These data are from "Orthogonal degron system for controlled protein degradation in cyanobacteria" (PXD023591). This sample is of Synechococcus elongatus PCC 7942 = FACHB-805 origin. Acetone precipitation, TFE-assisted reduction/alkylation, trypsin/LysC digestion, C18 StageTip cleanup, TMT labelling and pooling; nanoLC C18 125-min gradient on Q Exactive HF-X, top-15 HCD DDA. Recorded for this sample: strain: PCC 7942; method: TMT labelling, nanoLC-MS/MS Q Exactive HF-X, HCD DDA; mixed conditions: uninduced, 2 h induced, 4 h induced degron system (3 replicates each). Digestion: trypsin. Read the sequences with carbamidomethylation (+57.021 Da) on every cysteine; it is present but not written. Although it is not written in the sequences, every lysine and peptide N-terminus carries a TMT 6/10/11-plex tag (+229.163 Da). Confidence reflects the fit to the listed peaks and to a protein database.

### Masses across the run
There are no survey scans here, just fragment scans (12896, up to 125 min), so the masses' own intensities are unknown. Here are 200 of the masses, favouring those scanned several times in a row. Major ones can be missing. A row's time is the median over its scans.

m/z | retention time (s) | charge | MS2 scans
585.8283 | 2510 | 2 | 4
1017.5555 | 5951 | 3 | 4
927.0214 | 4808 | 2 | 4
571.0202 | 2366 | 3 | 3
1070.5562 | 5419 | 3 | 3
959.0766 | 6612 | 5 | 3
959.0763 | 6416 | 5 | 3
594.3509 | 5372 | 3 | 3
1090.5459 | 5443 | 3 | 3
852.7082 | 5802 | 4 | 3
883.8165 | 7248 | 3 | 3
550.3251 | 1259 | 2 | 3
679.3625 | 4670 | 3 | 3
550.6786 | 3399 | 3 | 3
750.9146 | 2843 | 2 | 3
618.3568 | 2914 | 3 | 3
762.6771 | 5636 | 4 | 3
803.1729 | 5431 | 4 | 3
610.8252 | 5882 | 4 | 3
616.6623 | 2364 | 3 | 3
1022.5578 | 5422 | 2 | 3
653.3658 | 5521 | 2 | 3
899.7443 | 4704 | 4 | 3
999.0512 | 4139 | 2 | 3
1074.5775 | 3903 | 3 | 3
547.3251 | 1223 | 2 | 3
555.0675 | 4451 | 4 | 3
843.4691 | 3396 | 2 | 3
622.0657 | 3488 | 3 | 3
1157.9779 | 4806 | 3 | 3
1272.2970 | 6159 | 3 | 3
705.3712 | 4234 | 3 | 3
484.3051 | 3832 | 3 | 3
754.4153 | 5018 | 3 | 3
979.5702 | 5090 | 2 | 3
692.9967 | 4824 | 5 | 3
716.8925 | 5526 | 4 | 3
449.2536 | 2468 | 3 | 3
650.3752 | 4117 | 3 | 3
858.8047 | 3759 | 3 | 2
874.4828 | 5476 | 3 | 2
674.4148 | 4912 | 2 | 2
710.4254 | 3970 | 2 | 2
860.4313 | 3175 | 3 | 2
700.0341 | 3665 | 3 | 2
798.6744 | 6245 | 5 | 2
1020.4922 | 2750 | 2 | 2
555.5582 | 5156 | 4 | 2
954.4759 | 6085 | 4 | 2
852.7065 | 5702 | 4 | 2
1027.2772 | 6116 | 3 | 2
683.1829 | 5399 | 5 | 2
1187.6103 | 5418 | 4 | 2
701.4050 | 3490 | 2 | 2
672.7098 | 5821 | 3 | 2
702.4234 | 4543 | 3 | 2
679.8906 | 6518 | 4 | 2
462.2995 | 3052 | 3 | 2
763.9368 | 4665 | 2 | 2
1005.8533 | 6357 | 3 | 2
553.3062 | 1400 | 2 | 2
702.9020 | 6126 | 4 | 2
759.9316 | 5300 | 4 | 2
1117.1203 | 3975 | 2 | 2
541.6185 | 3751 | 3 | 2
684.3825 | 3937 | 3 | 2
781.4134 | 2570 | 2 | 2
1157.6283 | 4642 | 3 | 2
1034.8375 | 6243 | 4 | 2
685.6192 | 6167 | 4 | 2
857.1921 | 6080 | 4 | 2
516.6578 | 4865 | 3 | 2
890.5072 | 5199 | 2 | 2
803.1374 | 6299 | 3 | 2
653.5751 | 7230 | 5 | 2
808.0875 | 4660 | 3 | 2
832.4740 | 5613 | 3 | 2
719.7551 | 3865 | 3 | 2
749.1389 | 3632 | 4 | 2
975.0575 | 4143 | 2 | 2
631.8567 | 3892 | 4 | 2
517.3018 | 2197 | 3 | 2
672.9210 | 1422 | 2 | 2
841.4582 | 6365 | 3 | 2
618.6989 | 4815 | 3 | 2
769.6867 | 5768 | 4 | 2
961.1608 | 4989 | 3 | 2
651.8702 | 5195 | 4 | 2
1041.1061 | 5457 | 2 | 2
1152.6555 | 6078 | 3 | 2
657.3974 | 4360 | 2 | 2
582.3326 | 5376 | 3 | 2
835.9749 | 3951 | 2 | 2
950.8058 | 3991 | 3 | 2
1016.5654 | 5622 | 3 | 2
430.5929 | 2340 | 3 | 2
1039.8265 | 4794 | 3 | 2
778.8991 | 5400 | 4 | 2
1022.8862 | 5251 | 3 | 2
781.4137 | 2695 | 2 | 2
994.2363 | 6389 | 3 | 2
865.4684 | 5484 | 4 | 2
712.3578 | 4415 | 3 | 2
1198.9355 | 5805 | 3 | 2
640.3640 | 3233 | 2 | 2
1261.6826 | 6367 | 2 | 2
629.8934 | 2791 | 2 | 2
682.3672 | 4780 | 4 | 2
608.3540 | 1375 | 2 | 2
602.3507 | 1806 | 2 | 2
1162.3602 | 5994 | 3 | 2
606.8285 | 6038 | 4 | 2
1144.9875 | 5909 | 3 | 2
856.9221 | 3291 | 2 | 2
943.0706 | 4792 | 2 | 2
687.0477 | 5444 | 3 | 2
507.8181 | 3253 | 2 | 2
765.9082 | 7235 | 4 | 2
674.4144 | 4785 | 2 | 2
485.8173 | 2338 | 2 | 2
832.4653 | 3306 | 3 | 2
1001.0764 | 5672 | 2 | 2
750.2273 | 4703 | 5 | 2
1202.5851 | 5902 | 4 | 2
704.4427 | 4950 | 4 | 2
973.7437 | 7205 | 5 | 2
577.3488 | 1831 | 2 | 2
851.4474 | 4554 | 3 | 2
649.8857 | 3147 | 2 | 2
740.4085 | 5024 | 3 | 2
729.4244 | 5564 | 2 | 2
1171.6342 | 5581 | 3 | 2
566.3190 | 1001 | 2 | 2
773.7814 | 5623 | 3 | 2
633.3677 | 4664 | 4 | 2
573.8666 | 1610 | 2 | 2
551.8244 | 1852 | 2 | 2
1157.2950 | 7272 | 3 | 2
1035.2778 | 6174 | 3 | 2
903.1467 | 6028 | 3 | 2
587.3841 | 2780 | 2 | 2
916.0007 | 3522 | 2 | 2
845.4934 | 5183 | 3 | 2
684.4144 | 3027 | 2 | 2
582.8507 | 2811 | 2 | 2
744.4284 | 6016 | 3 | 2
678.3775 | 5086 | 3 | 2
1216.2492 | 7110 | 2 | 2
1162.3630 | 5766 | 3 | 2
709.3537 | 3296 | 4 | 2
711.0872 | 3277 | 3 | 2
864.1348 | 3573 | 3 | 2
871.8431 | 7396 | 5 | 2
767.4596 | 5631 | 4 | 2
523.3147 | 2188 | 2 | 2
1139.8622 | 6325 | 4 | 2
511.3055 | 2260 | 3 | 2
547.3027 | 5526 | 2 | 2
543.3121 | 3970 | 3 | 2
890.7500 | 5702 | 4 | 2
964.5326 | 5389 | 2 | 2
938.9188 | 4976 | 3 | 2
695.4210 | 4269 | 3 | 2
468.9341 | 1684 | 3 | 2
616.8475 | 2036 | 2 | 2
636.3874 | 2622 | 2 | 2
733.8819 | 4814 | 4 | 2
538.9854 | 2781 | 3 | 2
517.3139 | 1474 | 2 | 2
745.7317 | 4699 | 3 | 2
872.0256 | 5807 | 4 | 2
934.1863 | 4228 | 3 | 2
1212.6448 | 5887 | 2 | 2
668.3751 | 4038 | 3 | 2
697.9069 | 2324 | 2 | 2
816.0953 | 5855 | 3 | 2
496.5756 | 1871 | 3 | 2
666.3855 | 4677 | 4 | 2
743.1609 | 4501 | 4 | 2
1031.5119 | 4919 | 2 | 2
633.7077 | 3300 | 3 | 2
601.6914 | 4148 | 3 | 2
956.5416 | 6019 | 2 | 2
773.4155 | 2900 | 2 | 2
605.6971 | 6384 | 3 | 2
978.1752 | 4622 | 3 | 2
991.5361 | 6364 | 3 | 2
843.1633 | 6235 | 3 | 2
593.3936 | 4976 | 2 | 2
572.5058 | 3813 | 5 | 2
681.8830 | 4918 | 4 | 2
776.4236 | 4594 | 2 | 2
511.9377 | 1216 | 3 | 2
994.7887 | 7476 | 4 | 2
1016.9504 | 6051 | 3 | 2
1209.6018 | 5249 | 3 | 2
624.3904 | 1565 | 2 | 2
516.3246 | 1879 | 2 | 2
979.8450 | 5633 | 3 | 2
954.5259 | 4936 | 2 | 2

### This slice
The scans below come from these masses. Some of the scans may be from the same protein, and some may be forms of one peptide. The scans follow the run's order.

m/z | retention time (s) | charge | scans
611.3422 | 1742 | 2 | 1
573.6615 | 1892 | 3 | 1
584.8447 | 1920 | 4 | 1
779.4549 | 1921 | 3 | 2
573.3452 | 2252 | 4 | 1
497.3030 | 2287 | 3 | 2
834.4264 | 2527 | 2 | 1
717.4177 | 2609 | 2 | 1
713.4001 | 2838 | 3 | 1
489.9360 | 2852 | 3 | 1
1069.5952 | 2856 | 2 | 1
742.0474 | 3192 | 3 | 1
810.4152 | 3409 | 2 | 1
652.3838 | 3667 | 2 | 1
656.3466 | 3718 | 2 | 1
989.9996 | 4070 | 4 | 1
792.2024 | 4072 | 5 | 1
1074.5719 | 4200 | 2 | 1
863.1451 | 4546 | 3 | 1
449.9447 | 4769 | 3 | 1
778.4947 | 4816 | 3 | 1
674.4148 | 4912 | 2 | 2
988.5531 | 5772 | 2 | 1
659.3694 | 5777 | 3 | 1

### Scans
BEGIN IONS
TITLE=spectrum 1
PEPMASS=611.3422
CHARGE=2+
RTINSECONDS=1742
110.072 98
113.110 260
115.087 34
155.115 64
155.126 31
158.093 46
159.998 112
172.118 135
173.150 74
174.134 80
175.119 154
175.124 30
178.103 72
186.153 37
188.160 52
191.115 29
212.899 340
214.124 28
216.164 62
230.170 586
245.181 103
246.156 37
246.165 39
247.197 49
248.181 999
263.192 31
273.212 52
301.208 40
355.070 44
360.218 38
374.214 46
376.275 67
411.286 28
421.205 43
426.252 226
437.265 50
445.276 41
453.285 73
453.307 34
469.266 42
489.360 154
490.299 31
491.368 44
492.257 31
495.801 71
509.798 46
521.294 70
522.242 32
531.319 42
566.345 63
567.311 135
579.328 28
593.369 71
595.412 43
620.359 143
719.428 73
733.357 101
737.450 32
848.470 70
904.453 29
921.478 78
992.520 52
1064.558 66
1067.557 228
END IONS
Peptide call: AGYVVEQAR
Estimated confidence: very likely, 90%
Marked peaks:
230.17 → cleaved tag
175.12 → y1
620.36 → b4
921.48 → y8
719.43 → b5
521.29 → b3
848.47 → b6
273.21 → a1
158.09 → y1-NH3
374.21 → y3
301.21 → b1
246.16 → y2
904.45 → y8-NH3

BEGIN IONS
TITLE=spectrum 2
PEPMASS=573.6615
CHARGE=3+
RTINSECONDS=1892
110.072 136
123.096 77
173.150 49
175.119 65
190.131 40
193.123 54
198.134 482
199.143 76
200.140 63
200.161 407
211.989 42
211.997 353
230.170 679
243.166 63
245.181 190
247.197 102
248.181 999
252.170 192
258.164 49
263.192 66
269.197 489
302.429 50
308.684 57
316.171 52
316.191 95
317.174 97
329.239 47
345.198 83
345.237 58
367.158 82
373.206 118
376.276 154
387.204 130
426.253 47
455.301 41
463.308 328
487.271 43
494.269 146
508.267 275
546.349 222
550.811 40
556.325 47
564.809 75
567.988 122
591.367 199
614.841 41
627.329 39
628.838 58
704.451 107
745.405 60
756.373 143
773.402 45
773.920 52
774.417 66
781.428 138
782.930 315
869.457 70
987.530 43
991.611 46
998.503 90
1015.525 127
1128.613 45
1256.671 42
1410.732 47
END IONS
Peptide call: EREELELQSK
Estimated confidence: near certain, 98%
Marked peaks:
230.17 → cleaved tag
463.31 → y2
508.27 → b6²⁺
591.37 → y3
376.28 → y1
756.37 → b4-NH3
387.20 → b4²⁺
1015.53 → b6
567.99 → parent-NH3³⁺
704.45 → y4
998.50 → b6-NH3
564.81 → b7²⁺
869.46 → b5-NH3
745.41 → a4
628.84 → b8²⁺
258.16 → b2²⁺
773.40 → b4
1128.61 → b7
987.53 → a6
1256.67 → b8
627.33 → b3-NH3

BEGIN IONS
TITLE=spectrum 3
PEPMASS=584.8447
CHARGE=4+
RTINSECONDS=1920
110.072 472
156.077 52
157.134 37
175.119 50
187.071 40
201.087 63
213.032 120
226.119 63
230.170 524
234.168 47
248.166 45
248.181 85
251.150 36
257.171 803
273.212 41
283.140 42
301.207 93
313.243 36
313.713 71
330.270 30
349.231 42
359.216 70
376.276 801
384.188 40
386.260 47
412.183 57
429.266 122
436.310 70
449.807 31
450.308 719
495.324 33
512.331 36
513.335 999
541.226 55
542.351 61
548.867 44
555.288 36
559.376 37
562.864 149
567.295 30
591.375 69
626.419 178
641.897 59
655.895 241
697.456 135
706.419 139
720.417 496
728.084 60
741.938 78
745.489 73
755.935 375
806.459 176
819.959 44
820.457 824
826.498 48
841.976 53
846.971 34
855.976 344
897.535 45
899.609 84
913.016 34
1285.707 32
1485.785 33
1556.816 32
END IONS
Peptide call: AQIKPQGEEAEAIHK
Estimated confidence: near certain, 99%
Marked peaks:
513.34 → y2
820.46 → b11²⁺
257.17 → y2²⁺
376.28 → y1
450.31 → b4²⁺
230.17 → cleaved tag
720.42 → b9²⁺
110.07 → imm H
755.94 → b10²⁺
855.98 → b12²⁺
655.90 → b8²⁺
626.42 → y3
562.86 → b6²⁺
697.46 → y4
429.27 → b2
301.21 → b1
899.61 → b4
313.71 → y3²⁺
591.38 → b7²⁺
201.09 → internal EA
226.12 → internal PQ
542.35 → b3
412.18 → internal PQGE
541.23 → internal PQGEE
826.50 → y5
897.54 → y6
283.14 → internal PQG
349.23 → y4²⁺
273.21 → a1
187.07 → internal GE
251.15 → internal IH
846.97 → b12-H2O²⁺
495.32 → y2-H2O

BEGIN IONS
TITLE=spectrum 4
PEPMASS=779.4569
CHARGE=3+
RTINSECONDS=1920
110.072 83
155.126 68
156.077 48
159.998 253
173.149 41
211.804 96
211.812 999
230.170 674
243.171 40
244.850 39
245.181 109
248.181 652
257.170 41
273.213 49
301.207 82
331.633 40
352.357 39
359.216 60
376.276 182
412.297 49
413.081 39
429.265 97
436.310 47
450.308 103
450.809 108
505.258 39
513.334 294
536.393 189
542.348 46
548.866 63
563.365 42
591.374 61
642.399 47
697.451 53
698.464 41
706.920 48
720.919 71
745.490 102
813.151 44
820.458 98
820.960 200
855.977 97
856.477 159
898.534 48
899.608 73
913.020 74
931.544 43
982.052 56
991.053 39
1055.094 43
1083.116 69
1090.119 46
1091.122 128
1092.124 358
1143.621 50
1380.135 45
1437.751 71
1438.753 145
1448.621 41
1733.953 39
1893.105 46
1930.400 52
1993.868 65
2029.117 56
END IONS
Same neutral mass as scan 3, at another charge and at about the same time. The peaks in common include that scan's b4²⁺, b7²⁺, b11²⁺, b12²⁺, y1, y2, y2²⁺ and y4.
Peptide call: AQIKPQGEEAEAIHK
Estimated confidence: near certain, 99%
Marked peaks:
230.17 → cleaved tag
513.33 → y2
376.28 → y1
856.48 → b12²⁺ iso1
450.81 → b4²⁺ iso1
450.31 → b4²⁺
820.46 → b11²⁺
429.27 → b2
855.98 → b12²⁺
110.07 → imm H
301.21 → b1
899.61 → b4
1437.75 → y11
591.37 → b7²⁺
697.45 → y4
273.21 → a1
542.35 → b3
257.17 → y2²⁺

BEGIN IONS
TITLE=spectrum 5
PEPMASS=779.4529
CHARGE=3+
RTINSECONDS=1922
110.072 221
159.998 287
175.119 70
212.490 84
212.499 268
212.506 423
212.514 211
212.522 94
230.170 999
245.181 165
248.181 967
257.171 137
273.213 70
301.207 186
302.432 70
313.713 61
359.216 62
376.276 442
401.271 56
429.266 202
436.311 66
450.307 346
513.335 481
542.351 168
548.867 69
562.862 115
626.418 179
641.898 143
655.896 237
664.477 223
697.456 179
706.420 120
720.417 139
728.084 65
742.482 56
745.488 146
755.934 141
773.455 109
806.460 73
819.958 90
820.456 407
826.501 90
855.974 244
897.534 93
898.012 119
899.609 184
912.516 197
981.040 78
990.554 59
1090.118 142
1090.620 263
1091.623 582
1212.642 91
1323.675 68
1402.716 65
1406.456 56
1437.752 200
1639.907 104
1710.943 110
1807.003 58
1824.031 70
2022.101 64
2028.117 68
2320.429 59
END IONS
The same precursor as scan 4 and at about the same time. Recurring here: scan 4's b4²⁺, b11²⁺, b12²⁺, y1, y2, y2²⁺, y4 and y11.
Peptide call: AQIKPQGEEAEAIHK
Estimated confidence: near certain, 99%
Marked peaks:
230.17 → cleaved tag
513.34 → y2
376.28 → y1
820.46 → b11²⁺
450.31 → b4²⁺
855.97 → b12²⁺
655.90 → b8²⁺
110.07 → imm H
429.27 → b2
1437.75 → y11
912.52 → b13²⁺
301.21 → b1
899.61 → b4
697.46 → y4
626.42 → y3
542.35 → b3
755.93 → b10²⁺
720.42 → b9²⁺
257.17 → y2²⁺
898.01 → y12²⁺
562.86 → b6²⁺
1710.94 → b12
773.46 → parent-H2O³⁺
1639.91 → b11
897.53 → y6
1212.64 → y9
826.50 → y5
981.04 → b14²⁺
273.21 → a1
1824.03 → b13
1323.68 → y10-NH3
313.71 → y3²⁺
1807.00 → b13-NH3
401.27 → a2

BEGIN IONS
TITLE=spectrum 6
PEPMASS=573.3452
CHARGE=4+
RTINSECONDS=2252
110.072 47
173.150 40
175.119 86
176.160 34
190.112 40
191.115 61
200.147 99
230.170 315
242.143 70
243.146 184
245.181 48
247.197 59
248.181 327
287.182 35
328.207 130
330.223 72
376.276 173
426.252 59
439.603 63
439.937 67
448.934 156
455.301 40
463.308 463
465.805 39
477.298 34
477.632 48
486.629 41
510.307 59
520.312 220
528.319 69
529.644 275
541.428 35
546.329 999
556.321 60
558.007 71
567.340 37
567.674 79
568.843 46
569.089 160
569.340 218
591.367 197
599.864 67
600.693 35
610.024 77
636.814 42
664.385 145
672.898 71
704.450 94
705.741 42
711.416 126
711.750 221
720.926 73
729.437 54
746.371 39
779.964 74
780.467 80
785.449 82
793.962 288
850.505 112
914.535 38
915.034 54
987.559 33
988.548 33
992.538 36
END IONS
Against scan 2, this peptide measures about 571.39 Da heavier. Shared peaks include scan 2's y1, y2, y3 and y4. Shifted by that mass, divided by the ion's charge: that scan's b4²⁺ to 672.90 (b7²⁺ here), b6²⁺ to 793.96 (b9²⁺ here), b7²⁺ to 850.51 (b10²⁺ here), b8²⁺ to 914.54 (b11²⁺ here).
Peptide call: TLKEREELELQSK
Estimated confidence: near certain, 99%
Marked peaks:
463.31 → y2
230.17 → cleaved tag
793.96 → b9²⁺
529.64 → b9³⁺
569.34 → parent-NH3⁴⁺ iso1
591.37 → y3
376.28 → y1
569.09 → parent-NH3⁴⁺
448.93 → b7³⁺
664.39 → b7-NH3²⁺
850.51 → b10²⁺
704.45 → y4
785.45 → b9-NH3²⁺
610.02 → b11³⁺
720.93 → b8-NH3²⁺
672.90 → b7²⁺
599.86 → b6-NH3²⁺
729.44 → b8²⁺
915.03 → y11-H2O²⁺
568.84 → parent-H2O⁴⁺
486.63 → b8³⁺
465.81 → b4²⁺
914.54 → b11²⁺
567.34 → b10³⁺
287.18 → y3-H2O²⁺

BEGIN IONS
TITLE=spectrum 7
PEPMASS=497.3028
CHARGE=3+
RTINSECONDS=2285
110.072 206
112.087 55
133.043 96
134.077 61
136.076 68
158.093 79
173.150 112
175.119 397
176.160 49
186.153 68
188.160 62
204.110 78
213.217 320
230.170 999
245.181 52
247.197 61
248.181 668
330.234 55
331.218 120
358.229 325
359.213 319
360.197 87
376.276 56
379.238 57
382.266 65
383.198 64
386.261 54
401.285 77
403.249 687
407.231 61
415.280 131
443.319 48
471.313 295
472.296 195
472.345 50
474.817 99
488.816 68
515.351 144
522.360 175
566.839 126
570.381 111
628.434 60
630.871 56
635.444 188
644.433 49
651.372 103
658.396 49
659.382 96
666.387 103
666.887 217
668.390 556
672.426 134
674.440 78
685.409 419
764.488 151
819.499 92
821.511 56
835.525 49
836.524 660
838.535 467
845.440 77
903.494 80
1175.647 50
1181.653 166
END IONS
Peptide call: QLVDCLKR
Estimated confidence: near certain, 99%
Marked peaks:
230.17 → cleaved tag
403.25 → y4²⁺
685.41 → b4
175.12 → y1
358.23 → b1
471.31 → b2
515.35 → y2-NH3
566.84 → y7²⁺
570.38 → b3
133.04 → imm C(cam)
903.49 → y5-NH3
158.09 → y1-NH3
845.44 → b5
628.43 → y3-NH3
112.09 → imm R-NH3
330.23 → a1
658.40 → b7²⁺
443.32 → a2

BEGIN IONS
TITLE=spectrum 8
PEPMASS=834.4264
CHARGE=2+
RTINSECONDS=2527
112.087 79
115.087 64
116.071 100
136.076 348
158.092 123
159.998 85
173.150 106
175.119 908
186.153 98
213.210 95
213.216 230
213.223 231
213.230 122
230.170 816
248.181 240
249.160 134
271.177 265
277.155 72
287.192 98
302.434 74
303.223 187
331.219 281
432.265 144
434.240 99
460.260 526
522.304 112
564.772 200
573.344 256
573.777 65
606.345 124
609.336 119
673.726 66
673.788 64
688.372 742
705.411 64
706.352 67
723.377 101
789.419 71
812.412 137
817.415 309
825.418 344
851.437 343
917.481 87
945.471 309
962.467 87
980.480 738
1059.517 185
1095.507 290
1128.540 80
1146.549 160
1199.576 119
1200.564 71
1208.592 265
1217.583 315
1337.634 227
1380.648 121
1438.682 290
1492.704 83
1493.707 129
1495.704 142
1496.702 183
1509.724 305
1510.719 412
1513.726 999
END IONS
Peptide call: TELDEQNSAYLR
Estimated confidence: near certain, 99%
Marked peaks:
175.12 → y1
230.17 → cleaved tag
688.37 → b4
980.48 → y8
460.26 → b2
136.08 → imm Y
825.42 → parent-H2O²⁺
851.44 → y7
1217.58 → b9
945.47 → b6
817.42 → b5
1095.51 → y9
331.22 → b1
271.18 → y2-NH3
1208.59 → y10
573.34 → b3
1337.63 → y11
303.22 → a1
1059.52 → b7
1146.55 → b8
432.27 → a2
249.16 → internal YL-CO
158.09 → y1-NH3
1380.65 → b10
609.34 → y5
1199.58 → b9-H2O
522.30 → y4
723.38 → y6
434.24 → y3-NH3
962.47 → y8-H2O
917.48 → a6
1128.54 → b8-H2O
112.09 → imm R-NH3
277.16 → internal YL
789.42 → a5
1200.56 → b9-NH3
706.35 → y6-NH3

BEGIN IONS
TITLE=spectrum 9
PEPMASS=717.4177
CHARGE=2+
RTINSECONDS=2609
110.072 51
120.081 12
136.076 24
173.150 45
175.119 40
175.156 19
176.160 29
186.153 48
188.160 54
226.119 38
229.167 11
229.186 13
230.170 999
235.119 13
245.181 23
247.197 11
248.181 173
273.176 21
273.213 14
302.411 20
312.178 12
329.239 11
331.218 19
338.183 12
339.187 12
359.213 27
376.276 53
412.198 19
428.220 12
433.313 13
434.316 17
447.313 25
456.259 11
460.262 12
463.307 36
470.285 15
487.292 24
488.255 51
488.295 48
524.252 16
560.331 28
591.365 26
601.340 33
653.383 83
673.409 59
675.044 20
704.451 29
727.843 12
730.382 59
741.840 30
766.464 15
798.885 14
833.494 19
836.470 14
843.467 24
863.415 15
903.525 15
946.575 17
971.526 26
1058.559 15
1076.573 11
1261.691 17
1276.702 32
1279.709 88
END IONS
Compared with scan 2, this peptide measures about 285.14 Da lighter. The peaks in common include that scan's y1, y2, y3 and y4. Shifted by that mass: scan 2's b4 to 488.26 (b2 here), b6 to 730.38 (b4 here), b7 to 843.47 (b5 here), b8 to 971.53 (b6 here).
Peptide call: EELELQSK
Estimated confidence: near certain, 99%
Marked peaks:
230.17 → cleaved tag
730.38 → b4
376.28 → y1
488.26 → b2
463.31 → y2
601.34 → b3
704.45 → y4
359.21 → b1
971.53 → b6
591.37 → y3
843.47 → b5
833.49 → y5
331.22 → a1
946.58 → y6
1058.56 → b7
460.26 → a2

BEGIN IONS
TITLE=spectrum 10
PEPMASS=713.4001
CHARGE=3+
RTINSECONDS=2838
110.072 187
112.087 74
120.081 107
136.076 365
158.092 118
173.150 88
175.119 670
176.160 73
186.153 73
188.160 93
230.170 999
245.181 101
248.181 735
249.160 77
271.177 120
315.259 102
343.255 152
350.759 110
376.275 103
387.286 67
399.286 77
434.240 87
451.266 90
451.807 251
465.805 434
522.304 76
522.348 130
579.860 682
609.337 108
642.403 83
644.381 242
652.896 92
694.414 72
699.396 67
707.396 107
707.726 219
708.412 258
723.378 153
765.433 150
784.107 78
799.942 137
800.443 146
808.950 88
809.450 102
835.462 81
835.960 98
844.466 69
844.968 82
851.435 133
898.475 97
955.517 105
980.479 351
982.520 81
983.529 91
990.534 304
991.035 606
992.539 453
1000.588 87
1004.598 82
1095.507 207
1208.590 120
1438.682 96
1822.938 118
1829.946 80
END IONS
Compared with scan 8, the neutral mass is about 470.34 Da heavier. Shared peaks include scan 8's y1, y4, y5, y6, y7, y8, y9 and y10.
Peptide call: LKTELDEQNSAYLR
Estimated confidence: near certain, 99%
Marked peaks:
230.17 → cleaved tag
579.86 → b6²⁺
175.12 → y1
465.81 → b4²⁺
136.08 → imm Y
980.48 → y8
708.41 → b8²⁺
644.38 → b7²⁺
707.73 → parent-NH3³⁺
1095.51 → y9
723.38 → y6
343.26 → b1
765.43 → b9²⁺
800.44 → b10-NH3²⁺
799.94 → b10-H2O²⁺
851.44 → y7
522.35 → b5²⁺
271.18 → y2-NH3
1208.59 → y10
158.09 → y1-NH3
350.76 → b2²⁺
609.34 → y5
707.40 → parent-H2O³⁺
809.45 → b10²⁺ iso1
315.26 → a1
835.96 → b11-NH3²⁺
898.48 → y13²⁺
1438.68 → y12
451.27 → y3
808.95 → b10²⁺
434.24 → y3-NH3
844.97 → b11²⁺ iso1
835.46 → b11-H2O²⁺
522.30 → y4
112.09 → imm R-NH3
844.47 → b11²⁺

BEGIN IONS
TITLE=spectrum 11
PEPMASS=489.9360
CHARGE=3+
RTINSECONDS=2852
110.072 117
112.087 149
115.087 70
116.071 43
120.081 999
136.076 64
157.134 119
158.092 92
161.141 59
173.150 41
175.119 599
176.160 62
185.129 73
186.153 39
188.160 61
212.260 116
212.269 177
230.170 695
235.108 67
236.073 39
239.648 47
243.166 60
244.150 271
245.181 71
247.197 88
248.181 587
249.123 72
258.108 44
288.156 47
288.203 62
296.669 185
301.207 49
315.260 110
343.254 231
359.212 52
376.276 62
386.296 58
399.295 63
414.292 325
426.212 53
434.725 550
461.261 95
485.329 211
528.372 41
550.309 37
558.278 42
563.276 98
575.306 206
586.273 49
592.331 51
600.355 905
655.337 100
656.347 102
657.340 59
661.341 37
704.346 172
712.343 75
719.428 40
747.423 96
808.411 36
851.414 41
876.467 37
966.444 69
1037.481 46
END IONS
Peptide call: LAADFENFRR
Estimated confidence: near certain, 99%
Marked peaks:
120.08 → imm F
600.36 → b4
230.17 → cleaved tag
175.12 → y1
434.73 → y6²⁺
414.29 → b2
343.25 → b1
485.33 → b3
575.31 → y4-NH3
296.67 → y4²⁺
704.35 → y5-NH3
112.09 → imm R-NH3
315.26 → a1
563.28 → y9²⁺
747.42 → b5
461.26 → y3-NH3
158.09 → y1-NH3
966.44 → y7-NH3
386.30 → a2
426.21 → y6-NH3²⁺
592.33 → y4
239.65 → y3²⁺
288.16 → y4-NH3²⁺
1037.48 → y8-NH3
258.11 → internal AAD
851.41 → y6-NH3
719.43 → a5
876.47 → b6

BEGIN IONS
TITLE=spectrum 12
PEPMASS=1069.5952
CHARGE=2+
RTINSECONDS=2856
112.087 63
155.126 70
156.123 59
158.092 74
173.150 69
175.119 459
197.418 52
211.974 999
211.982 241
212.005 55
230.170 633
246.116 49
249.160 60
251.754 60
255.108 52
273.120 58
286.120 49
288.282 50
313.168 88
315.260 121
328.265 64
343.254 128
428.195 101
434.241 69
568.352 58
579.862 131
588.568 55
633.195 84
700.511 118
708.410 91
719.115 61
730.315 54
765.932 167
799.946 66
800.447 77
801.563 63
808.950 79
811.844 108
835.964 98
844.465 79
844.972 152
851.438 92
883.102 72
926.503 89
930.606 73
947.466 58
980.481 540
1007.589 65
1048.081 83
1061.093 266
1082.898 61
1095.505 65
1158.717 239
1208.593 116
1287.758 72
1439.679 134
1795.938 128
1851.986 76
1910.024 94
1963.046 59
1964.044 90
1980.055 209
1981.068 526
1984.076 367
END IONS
The same neutral mass as scan 10, in a different charge state and at about the same time. Shared peaks include scan 10's b8²⁺, b10²⁺, b11²⁺, y1, y7, y8, y9 and y10.
Peptide call: LKTELDEQNSAYLR
Estimated confidence: near certain, 99%
Marked peaks:
230.17 → cleaved tag
980.48 → y8
175.12 → y1
1061.09 → parent-NH3²⁺
1158.72 → b6
844.97 → b11²⁺ iso1
343.25 → b1
1795.94 → y13
315.26 → a1
700.51 → b2
1208.59 → y10
835.96 → b11-NH3²⁺
851.44 → y7
708.41 → b8²⁺
808.95 → b10²⁺
844.47 → b11²⁺
800.45 → b10-H2O²⁺ iso1
158.09 → y1-NH3
930.61 → b4
1287.76 → b7
434.24 → y3-NH3
799.95 → b10-H2O²⁺
1095.51 → y9
112.09 → imm R-NH3
801.56 → b3
273.12 → internal NSA
255.11 → internal NSA-H2O

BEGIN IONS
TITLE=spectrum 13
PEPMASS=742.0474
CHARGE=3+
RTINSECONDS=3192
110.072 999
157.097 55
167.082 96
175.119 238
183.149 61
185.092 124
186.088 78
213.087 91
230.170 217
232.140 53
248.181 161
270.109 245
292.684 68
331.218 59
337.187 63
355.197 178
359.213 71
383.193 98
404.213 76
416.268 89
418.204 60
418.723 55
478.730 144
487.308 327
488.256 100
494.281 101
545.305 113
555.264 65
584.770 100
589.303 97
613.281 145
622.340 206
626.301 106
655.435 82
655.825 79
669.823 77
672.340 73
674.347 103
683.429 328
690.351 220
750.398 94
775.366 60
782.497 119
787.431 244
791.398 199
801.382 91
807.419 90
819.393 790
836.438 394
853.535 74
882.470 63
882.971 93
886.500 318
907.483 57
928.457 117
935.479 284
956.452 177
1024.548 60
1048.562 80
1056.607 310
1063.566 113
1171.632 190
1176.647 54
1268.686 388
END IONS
Peptide call: EETTEHPDGIVLEELQR
Estimated confidence: near certain, 99%
Marked peaks:
110.07 → imm H
819.39 → b5
1268.69 → y11
886.50 → y7
1056.61 → y9
270.11 → internal PDG
787.43 → y6
175.12 → y1
690.35 → b4
230.17 → cleaved tag
791.40 → a5
1171.63 → y10
956.45 → b6
613.28 → b9²⁺
478.73 → b6²⁺
185.09 → internal PD-CO
928.46 → a6
545.31 → y4
674.35 → y5
584.77 → b8²⁺
488.26 → b2
383.19 → internal PDGI
589.30 → b3
801.38 → b5-H2O
213.09 → internal PD
669.82 → b10²⁺
672.34 → b4-H2O
359.21 → b1
331.22 → a1
Further peaks fit a co-eluting peptide: TYQQGQILNLPIAHGEGR [z=3] - y2 232.14, y4 418.20, b2 494.28, y5 555.26, b3 622.34, y6 626.30, b4 750.40, b5 807.42, y8 836.44, b6 935.48, b7 1048.56, y10 1063.57, y11 1176.65

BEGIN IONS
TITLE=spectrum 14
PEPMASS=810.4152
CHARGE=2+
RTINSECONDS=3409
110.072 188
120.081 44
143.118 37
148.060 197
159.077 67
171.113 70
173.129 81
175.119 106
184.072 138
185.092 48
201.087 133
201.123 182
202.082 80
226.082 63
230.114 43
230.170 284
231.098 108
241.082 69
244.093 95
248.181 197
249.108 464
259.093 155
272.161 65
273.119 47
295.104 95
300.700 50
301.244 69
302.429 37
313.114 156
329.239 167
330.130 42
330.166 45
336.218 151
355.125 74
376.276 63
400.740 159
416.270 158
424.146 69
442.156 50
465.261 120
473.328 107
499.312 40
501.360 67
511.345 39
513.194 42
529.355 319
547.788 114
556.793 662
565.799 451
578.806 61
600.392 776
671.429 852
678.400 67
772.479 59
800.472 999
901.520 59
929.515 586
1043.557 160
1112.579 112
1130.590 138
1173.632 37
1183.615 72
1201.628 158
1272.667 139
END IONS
Peptide call: VSIAAEENSAAVTE
Estimated confidence: near certain, 99%
Marked peaks:
800.47 → b6
671.43 → b5
600.39 → b4
929.52 → b7
249.11 → y2
529.36 → b3
230.17 → cleaved tag
148.06 → y1
201.12 → internal SI
329.24 → b1
1043.56 → b8
1201.63 → b10
416.27 → b2
259.09 → internal EE
1272.67 → b11
184.07 → internal NS-H2O
1130.59 → b9
201.09 → internal AE
1112.58 → b9-H2O
231.10 → y2-H2O
244.09 → internal EN
173.13 → internal SI-CO
202.08 → internal NS
1183.62 → b10-H2O
171.11 → internal AV
241.08 → internal EE-H2O
301.24 → a1
501.36 → a3
159.08 → internal SA
272.16 → internal SIA
226.08 → internal EN-H2O
772.48 → a6
901.52 → a7
273.12 → internal NSA
330.17 → y3-H2O
230.11 → internal SAA
330.13 → internal AEE
511.35 → b3-H2O
143.12 → internal AV-CO
1173.63 → a10

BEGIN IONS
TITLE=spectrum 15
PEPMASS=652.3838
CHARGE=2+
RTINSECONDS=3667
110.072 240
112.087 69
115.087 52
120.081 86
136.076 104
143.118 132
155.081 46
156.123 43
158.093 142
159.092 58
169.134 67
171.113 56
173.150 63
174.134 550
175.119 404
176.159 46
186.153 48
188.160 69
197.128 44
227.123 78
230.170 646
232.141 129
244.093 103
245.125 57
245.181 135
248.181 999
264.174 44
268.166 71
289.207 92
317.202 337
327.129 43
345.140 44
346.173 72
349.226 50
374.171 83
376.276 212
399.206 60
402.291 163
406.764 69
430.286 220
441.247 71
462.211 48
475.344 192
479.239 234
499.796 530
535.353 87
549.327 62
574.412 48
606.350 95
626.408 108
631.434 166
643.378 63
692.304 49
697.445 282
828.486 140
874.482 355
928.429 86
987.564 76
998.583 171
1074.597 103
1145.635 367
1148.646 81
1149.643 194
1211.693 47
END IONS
Peptide call: SLPVAMLTSR
Estimated confidence: near certain, 99%
Marked peaks:
230.17 → cleaved tag
175.12 → y1
874.48 → y8
317.20 → b1
697.45 → b5
430.29 → b2
402.29 → a2
158.09 → y1-NH3
828.49 → b6
626.41 → b4
289.21 → a1
987.56 → y9
346.17 → y3-NH3
268.17 → internal PVA
112.09 → imm R-NH3
643.38 → parent-H2O²⁺
399.21 → internal PVAM
245.13 → y2-NH3
Further peaks fit a co-eluting peptide: RALLEADVNLGVVK [z=3] - y1 376.28, y2 475.34, y3 574.41, y4 631.43, b7 998.58, b9 1211.69

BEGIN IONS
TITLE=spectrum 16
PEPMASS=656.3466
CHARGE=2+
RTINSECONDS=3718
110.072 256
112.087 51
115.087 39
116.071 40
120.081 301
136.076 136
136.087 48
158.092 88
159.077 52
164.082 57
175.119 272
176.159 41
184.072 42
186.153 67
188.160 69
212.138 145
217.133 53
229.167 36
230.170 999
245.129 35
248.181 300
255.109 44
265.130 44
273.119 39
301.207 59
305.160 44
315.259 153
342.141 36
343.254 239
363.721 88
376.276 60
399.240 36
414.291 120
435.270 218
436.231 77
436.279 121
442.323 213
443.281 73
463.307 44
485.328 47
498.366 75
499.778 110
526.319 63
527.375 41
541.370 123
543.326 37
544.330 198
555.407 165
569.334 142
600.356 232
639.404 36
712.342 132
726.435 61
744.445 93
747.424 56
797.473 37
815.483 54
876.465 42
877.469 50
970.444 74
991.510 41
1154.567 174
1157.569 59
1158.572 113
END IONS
Against scan 11, the neutral mass is about 156.11 Da lighter. Recurring here: that scan's b1, b2, b3, b4, b5, b6 and y1. Moved by the same mass: that scan's y4 to 436.23 (y3 here).
Peptide call: LAADFENFR
Estimated confidence: near certain, 99%
Marked peaks:
230.17 → cleaved tag
120.08 → imm F
175.12 → y1
343.25 → b1
600.36 → b4
315.26 → a1
712.34 → y5
414.29 → b2
158.09 → y1-NH3
436.23 → y3
747.42 → b5
112.09 → imm R-NH3
485.33 → b3
305.16 → y2-NH3
876.47 → b6

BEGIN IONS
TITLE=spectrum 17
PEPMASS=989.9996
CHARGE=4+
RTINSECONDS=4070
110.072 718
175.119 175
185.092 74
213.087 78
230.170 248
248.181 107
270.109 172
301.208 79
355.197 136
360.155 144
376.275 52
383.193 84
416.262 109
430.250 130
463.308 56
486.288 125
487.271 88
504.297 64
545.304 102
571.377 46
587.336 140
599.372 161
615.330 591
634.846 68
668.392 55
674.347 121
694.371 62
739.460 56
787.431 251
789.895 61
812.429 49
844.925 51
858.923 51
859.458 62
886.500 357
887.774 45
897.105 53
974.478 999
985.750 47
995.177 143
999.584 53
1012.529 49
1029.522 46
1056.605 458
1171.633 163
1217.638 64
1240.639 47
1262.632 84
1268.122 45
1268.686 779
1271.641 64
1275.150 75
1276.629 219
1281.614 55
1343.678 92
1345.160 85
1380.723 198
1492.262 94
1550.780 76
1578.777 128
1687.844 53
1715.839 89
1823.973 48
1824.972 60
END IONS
Against scan 13, this peptide measures about 1732.85 Da heavier. Recurring here: scan 13's y1, y4, y5, y6, y7, y9, y10 and y11. Shifted by that mass, divided by the ion's charge: scan 13's b6²⁺ to 1345.16 (b22²⁺ here).
Peptide call: AEGQPFDPSLHDAVLREETTEHPDGIVLEELQR
Estimated confidence: near certain, 99%
Marked peaks:
974.48 → b7
1268.69 → y11
110.07 → imm H
615.33 → b4
1056.61 → y9
886.50 → y7
787.43 → y6
230.17 → cleaved tag
1276.63 → b21²⁺
175.12 → y1
270.11 → internal PDG
1171.63 → y10
360.16 → internal PFD
995.18 → y26³⁺
587.34 → a4
430.25 → b2
674.35 → y5
416.26 → y3
545.30 → y4
1492.26 → y26²⁺
1343.68 → y23²⁺
487.27 → b3
1345.16 → b22²⁺
383.19 → internal PDGI
301.21 → b1
213.09 → internal DP
1275.15 → y22²⁺
185.09 → internal PS
634.85 → y11²⁺
1217.64 → y21²⁺
1271.64 → b10
694.37 → b5-H2O
859.46 → b6
897.11 → b22³⁺
999.58 → y8
985.75 → parent-NH3⁴⁺
1268.12 → b21-NH3²⁺

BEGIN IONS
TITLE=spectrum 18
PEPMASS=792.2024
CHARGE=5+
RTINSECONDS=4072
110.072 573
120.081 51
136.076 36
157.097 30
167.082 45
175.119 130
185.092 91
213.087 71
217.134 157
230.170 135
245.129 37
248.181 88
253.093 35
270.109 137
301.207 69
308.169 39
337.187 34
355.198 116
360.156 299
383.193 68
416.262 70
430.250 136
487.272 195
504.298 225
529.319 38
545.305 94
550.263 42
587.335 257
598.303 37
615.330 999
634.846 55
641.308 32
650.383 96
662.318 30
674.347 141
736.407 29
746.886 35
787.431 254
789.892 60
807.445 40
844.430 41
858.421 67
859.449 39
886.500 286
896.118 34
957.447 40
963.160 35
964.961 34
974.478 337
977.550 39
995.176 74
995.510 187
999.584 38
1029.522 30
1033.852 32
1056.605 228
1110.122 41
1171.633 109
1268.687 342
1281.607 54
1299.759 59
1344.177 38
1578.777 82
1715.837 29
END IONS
Same neutral mass as scan 17, in a different charge state and at about the same time. The peaks in common include that scan's y6, y7, y8, y9, y10, y11, y11²⁺ and y26³⁺.
Peptide call: AEGQPFDPSLHDAVLREETTEHPDGIVLEELQR
Estimated confidence: near certain, 99%
Marked peaks:
615.33 → b4
110.07 → imm H
1268.69 → y11
974.48 → b7
360.16 → internal PFD
886.50 → y7
587.34 → a4
787.43 → y6
1056.61 → y9
487.27 → b3
995.51 → y26³⁺ iso1
217.13 → internal PF-CO
674.35 → y5
270.11 → internal PDG
430.25 → b2
230.17 → cleaved tag
175.12 → y1
1171.63 → y10
545.31 → y4
185.09 → internal PS
995.18 → y26³⁺
213.09 → internal DP
416.26 → y3
301.21 → b1
383.19 → internal PDGI
634.85 → y11²⁺
120.08 → imm F
167.08 → internal PS-H2O
550.26 → internal PSLHD
957.45 → b7-NH3
859.45 → b6
999.58 → y8
245.13 → internal PF
598.30 → b4-NH3
253.09 → internal HD
896.12 → y23³⁺
157.10 → internal PS-CO

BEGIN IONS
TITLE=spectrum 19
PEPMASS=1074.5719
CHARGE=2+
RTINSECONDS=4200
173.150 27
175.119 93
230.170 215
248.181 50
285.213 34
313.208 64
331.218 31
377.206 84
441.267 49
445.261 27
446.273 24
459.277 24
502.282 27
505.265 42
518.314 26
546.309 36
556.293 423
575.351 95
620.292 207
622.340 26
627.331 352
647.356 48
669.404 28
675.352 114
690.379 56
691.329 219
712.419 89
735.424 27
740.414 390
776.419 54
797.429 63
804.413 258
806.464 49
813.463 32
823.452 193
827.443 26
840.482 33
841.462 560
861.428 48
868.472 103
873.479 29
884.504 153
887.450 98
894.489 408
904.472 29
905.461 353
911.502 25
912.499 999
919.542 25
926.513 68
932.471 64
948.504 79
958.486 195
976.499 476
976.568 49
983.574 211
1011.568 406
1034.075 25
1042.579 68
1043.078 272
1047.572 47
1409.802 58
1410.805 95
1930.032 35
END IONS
Peptide call: TNTEPM[Oxidation]VLIVDDSITVR
Estimated confidence: very likely, 90%
Marked peaks:
230.17 → cleaved tag
675.35 → b4
887.45 → y8-NH3
575.35 → y5
1410.81 → y13-CH4SO iso1
175.12 → y1
1042.58 → parent-CH4SO²⁺
1409.80 → y13-CH4SO
690.38 → y6
647.36 → a4
546.31 → b3
331.22 → b1
904.47 → y8
445.26 → b2
518.31 → a3

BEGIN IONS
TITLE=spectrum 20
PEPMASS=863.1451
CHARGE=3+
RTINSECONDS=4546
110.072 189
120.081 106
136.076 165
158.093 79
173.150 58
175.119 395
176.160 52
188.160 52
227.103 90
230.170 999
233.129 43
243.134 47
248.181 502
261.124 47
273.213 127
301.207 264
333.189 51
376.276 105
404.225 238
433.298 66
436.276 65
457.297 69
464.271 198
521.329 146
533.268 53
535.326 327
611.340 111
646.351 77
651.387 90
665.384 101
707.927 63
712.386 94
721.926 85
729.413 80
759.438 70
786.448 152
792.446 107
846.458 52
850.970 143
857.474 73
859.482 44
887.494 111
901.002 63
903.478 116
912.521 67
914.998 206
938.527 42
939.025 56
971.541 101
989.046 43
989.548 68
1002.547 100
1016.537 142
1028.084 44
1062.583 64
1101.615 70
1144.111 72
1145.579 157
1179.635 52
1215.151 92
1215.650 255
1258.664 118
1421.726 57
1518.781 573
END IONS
Peptide call: AYFTKPYLEEQLLEASAR
Estimated confidence: near certain, 99%
Marked peaks:
230.17 → cleaved tag
1518.78 → y13
175.12 → y1
535.33 → b5²⁺
301.21 → b1
404.23 → y4
915.00 → b11²⁺
464.27 → b2
136.08 → imm Y
1145.58 → y10
786.45 → b9²⁺
850.97 → b10²⁺
1016.54 → y9
273.21 → a1
1258.66 → y11
611.34 → b3
887.49 → y8
120.08 → imm F
971.54 → b12²⁺
665.38 → b7²⁺
712.39 → b4
721.93 → b8²⁺
158.09 → y1-NH3
646.35 → y6
857.47 → parent-NH3³⁺
1144.11 → y17²⁺
759.44 → y7
989.55 → y15²⁺ iso1
436.28 → a2
1062.58 → y16²⁺
1421.73 → y12
939.03 → y14²⁺ iso1
533.27 → y5
333.19 → y3
243.13 → internal LE
261.12 → internal PY
1028.08 → b13²⁺
989.05 → y15²⁺
233.13 → internal PY-CO
938.53 → y14²⁺

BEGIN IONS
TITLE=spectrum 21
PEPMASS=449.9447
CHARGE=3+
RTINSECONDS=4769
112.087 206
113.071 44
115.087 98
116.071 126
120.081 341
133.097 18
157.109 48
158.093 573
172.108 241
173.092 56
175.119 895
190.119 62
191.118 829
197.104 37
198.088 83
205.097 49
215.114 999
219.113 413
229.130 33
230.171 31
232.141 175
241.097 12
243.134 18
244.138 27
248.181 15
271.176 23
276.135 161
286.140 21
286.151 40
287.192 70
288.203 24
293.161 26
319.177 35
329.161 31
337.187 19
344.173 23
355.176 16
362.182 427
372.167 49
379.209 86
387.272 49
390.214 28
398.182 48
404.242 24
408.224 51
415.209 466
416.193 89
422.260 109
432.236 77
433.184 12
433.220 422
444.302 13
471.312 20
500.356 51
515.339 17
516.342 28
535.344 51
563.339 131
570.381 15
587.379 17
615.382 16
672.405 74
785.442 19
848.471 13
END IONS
Peptide call: GYLLGDLVLR
Estimated confidence: near certain, 99%
Marked peaks:
175.12 → y1
158.09 → y1-NH3
112.09 → imm R-NH3
563.34 → b3
422.26 → a2
672.41 → y6
287.19 → b1
500.36 → y4
535.34 → a3
387.27 → y3
157.11 → y1-H2O
230.17 → cleaved tag
288.20 → y2
271.18 → y2-NH3
286.14 → internal LGD
615.38 → y5
848.47 → b6

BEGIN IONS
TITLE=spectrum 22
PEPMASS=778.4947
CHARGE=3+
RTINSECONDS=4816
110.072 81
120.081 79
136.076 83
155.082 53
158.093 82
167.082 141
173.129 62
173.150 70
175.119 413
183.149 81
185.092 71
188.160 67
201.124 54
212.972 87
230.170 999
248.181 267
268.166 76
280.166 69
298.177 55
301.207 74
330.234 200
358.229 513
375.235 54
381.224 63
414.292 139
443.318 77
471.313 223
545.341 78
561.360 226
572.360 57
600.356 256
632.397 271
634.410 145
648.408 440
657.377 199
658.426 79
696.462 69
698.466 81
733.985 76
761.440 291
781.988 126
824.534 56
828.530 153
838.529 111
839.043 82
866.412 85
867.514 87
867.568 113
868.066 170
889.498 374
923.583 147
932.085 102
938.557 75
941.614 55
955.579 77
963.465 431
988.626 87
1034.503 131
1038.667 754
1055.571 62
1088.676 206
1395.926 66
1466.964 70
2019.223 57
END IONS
Peptide call: QIEGPIAKPLGILGITVR
Estimated confidence: near certain, 99%
Marked peaks:
230.17 → cleaved tag
1038.67 → y10
358.23 → b1
648.41 → b8²⁺
175.12 → y1
600.36 → b3
471.31 → b2
330.23 → a1
657.38 → b4
868.07 → y15²⁺ iso1
828.53 → y8
923.58 → b14²⁺
781.99 → b11²⁺
867.57 → y15²⁺
838.53 → b12²⁺
932.09 → y16²⁺
867.51 → b6
988.63 → y17²⁺
158.09 → y1-NH3
698.47 → y11²⁺
658.43 → y6
545.34 → y5
443.32 → a2
733.99 → y12²⁺
268.17 → internal GPI
938.56 → b7
1466.96 → y12
1395.93 → y11
173.13 → internal TV-CO
572.36 → a3
941.61 → y9
201.12 → internal TV
375.24 → y3
155.08 → internal GP

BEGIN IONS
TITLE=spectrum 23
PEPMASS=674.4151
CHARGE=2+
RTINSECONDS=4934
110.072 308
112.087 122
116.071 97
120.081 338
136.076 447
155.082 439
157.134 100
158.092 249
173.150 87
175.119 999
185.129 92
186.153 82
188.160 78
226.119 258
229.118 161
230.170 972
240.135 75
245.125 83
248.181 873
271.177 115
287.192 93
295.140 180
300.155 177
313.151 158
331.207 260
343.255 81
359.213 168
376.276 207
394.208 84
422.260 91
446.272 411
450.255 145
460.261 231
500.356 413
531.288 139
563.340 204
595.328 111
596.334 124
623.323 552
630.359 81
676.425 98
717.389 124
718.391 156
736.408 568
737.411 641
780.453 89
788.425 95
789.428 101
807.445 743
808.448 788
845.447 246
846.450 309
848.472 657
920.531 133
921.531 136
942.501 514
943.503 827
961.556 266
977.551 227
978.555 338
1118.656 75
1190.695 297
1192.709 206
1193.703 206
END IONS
The same neutral mass as scan 21, at another charge, but 3 min later. The peaks in common include that scan's b1, b3, b6, y1 and y4.
Peptide call: GYLLGDLVLR
Estimated confidence: near certain, 99%
Marked peaks:
175.12 → y1
230.17 → cleaved tag
848.47 → b6
136.08 → imm Y
500.36 → y4
961.56 → b7
158.09 → y1-NH3
563.34 → b3
450.26 → b2
112.09 → imm R-NH3
271.18 → y2-NH3
676.43 → b4
287.19 → b1
422.26 → a2
Further peaks fit a co-eluting peptide: ETYLALGVPGASVAEGVR [z=3] - y3 331.21, b2 460.26, y5 531.29, b3 623.32, y6 630.36, y7 717.39, b4 736.41, y8 788.43, b5 807.45, y9 845.45, b6 920.53, y10 942.50, b7 977.55

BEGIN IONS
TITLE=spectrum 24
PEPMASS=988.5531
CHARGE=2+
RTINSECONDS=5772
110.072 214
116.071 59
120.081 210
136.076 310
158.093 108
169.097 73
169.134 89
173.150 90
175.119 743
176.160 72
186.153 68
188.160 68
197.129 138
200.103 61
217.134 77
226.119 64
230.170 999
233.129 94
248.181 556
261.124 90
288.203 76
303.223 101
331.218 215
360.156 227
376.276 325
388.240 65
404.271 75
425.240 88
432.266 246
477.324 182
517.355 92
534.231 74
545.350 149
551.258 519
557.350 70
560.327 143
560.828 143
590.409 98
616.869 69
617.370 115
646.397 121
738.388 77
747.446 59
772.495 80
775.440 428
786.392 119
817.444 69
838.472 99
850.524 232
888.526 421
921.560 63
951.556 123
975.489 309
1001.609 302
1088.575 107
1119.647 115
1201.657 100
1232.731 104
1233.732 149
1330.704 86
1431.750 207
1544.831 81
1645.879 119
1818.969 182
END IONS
Peptide call: TTITELLPVIDNFDR
Estimated confidence: near certain, 99%
Marked peaks:
230.17 → cleaved tag
175.12 → y1
551.26 → y4
775.44 → b5
888.53 → b6
975.49 → y8
1001.61 → b7
432.27 → b2
331.22 → b1
120.08 → imm F
1431.75 → y12
545.35 → b3
197.13 → internal PV
646.40 → b4
1645.88 → y14
158.09 → y1-NH3
1088.58 → y9
303.22 → a1
1201.66 → y10
517.36 → a3
169.13 → internal PV-CO
425.24 → internal PVID
1330.70 → y11
1544.83 → y13
404.27 → a2
534.23 → y4-NH3
747.45 → a5

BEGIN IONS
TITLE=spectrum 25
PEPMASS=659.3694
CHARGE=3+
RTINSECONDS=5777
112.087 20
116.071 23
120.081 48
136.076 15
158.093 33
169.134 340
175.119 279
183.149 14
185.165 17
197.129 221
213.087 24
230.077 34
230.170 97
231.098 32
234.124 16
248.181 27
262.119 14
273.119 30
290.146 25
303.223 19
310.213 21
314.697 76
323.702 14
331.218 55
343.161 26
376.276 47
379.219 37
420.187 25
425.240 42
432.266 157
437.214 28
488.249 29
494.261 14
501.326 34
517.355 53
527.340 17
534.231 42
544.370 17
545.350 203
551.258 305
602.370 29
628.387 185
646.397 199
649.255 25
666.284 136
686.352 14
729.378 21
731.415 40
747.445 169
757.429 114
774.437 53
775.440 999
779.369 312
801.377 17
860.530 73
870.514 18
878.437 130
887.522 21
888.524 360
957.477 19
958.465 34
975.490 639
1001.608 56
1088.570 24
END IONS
The same neutral mass as scan 24, in a different charge state and at about the same time. The peaks in common include scan 24's b4, b5, b6, b7, y1, y4, y8 and y9.
Peptide call: TTITELLPVIDNFDR
Estimated confidence: near certain, 99%
Marked peaks:
775.44 → b5
975.49 → y8
888.52 → b6
169.13 → internal PV-CO
779.37 → y6
551.26 → y4
175.12 → y1
197.13 → internal PV
545.35 → b3
646.40 → b4
628.39 → b4-H2O
747.45 → a5
432.27 → b2
666.28 → y5
878.44 → y7
757.43 → b5-H2O
230.17 → cleaved tag
860.53 → a6
1001.61 → b7
331.22 → b1
517.36 → a3
120.08 → imm F
534.23 → y4-NH3
425.24 → internal PVID
230.08 → internal DN
958.47 → y8-NH3
158.09 → y1-NH3
231.10 → internal TE
273.12 → y2-NH3
488.25 → y8²⁺
437.21 → y3
343.16 → internal IDN
649.26 → y5-NH3
290.15 → y2
420.19 → y3-NH3
213.09 → internal TE-H2O
1088.57 → y9
310.21 → internal LPV
112.09 → imm R-NH3
957.48 → y8-H2O
303.22 → a1
870.51 → b6-H2O
527.34 → b3-H2O
234.12 → internal NF-CO
686.35 → internal PVIDNF
262.12 → internal NF

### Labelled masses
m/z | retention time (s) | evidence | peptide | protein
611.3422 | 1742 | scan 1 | AGYVVEQAR | histidine kinase (Q31PH5)
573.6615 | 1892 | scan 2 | EREELELQSK | grpE
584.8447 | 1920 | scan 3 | AQIKPQGEEAEAIHK | grpE
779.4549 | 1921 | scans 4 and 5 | AQIKPQGEEAEAIHK | grpE
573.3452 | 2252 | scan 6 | TLKEREELELQSK | grpE
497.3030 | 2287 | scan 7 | QLVDCLKR | grpE
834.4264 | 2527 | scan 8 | TELDEQNSAYLR | grpE
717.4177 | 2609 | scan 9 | EELELQSK | grpE
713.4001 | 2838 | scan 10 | LKTELDEQNSAYLR | grpE
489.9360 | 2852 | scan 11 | LAADFENFRR | grpE
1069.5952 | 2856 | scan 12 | LKTELDEQNSAYLR | grpE
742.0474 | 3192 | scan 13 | EETTEHPDGIVLEELQR | grpE
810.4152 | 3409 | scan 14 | VSIAAEENSAAVTE | grpE
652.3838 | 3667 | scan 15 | SLPVAMLTSR | histidine kinase (Q31PH5)
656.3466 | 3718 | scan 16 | LAADFENFR | grpE
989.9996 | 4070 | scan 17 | AEGQPFDPSLHDAVLREETTEHPDGIVLEELQR | grpE
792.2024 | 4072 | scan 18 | AEGQPFDPSLHDAVLREETTEHPDGIVLEELQR | grpE
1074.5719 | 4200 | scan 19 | TNTEPM[Oxidation]VLIVDDSITVR | histidine kinase (Q31PH5)
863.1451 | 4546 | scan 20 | AYFTKPYLEEQLLEASAR | histidine kinase (Q31PH5)
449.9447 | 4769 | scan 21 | GYLLGDLVLR | grpE
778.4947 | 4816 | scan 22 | QIEGPIAKPLGILGITVR | histidine kinase (Q31PH5)
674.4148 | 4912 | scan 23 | GYLLGDLVLR | grpE
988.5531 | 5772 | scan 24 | TTITELLPVIDNFDR | grpE
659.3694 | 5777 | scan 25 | TTITELLPVIDNFDR | grpE

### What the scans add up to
- Scans 1, 15, 19, 20 and 22: 5 peptides of histidine kinase (Synpcc7942_1014, Q31PH5). These scans cover residues 744-761, 800-816, 826-834, 878-887 and 903-920 of its 928 residues.
- Scans 2, 3, 4, 5, 6, 7, 8, 9, 10, 11, 12, 13, 14, 16, 17, 18, 21, 23, 24 and 25: 14 peptides of Protein GrpE (grpE, Q59984). These scans cover residues 53-76, 78-90, 92-106, 109-123, 131-138, 146-188 and 194-207 of its 207 residues.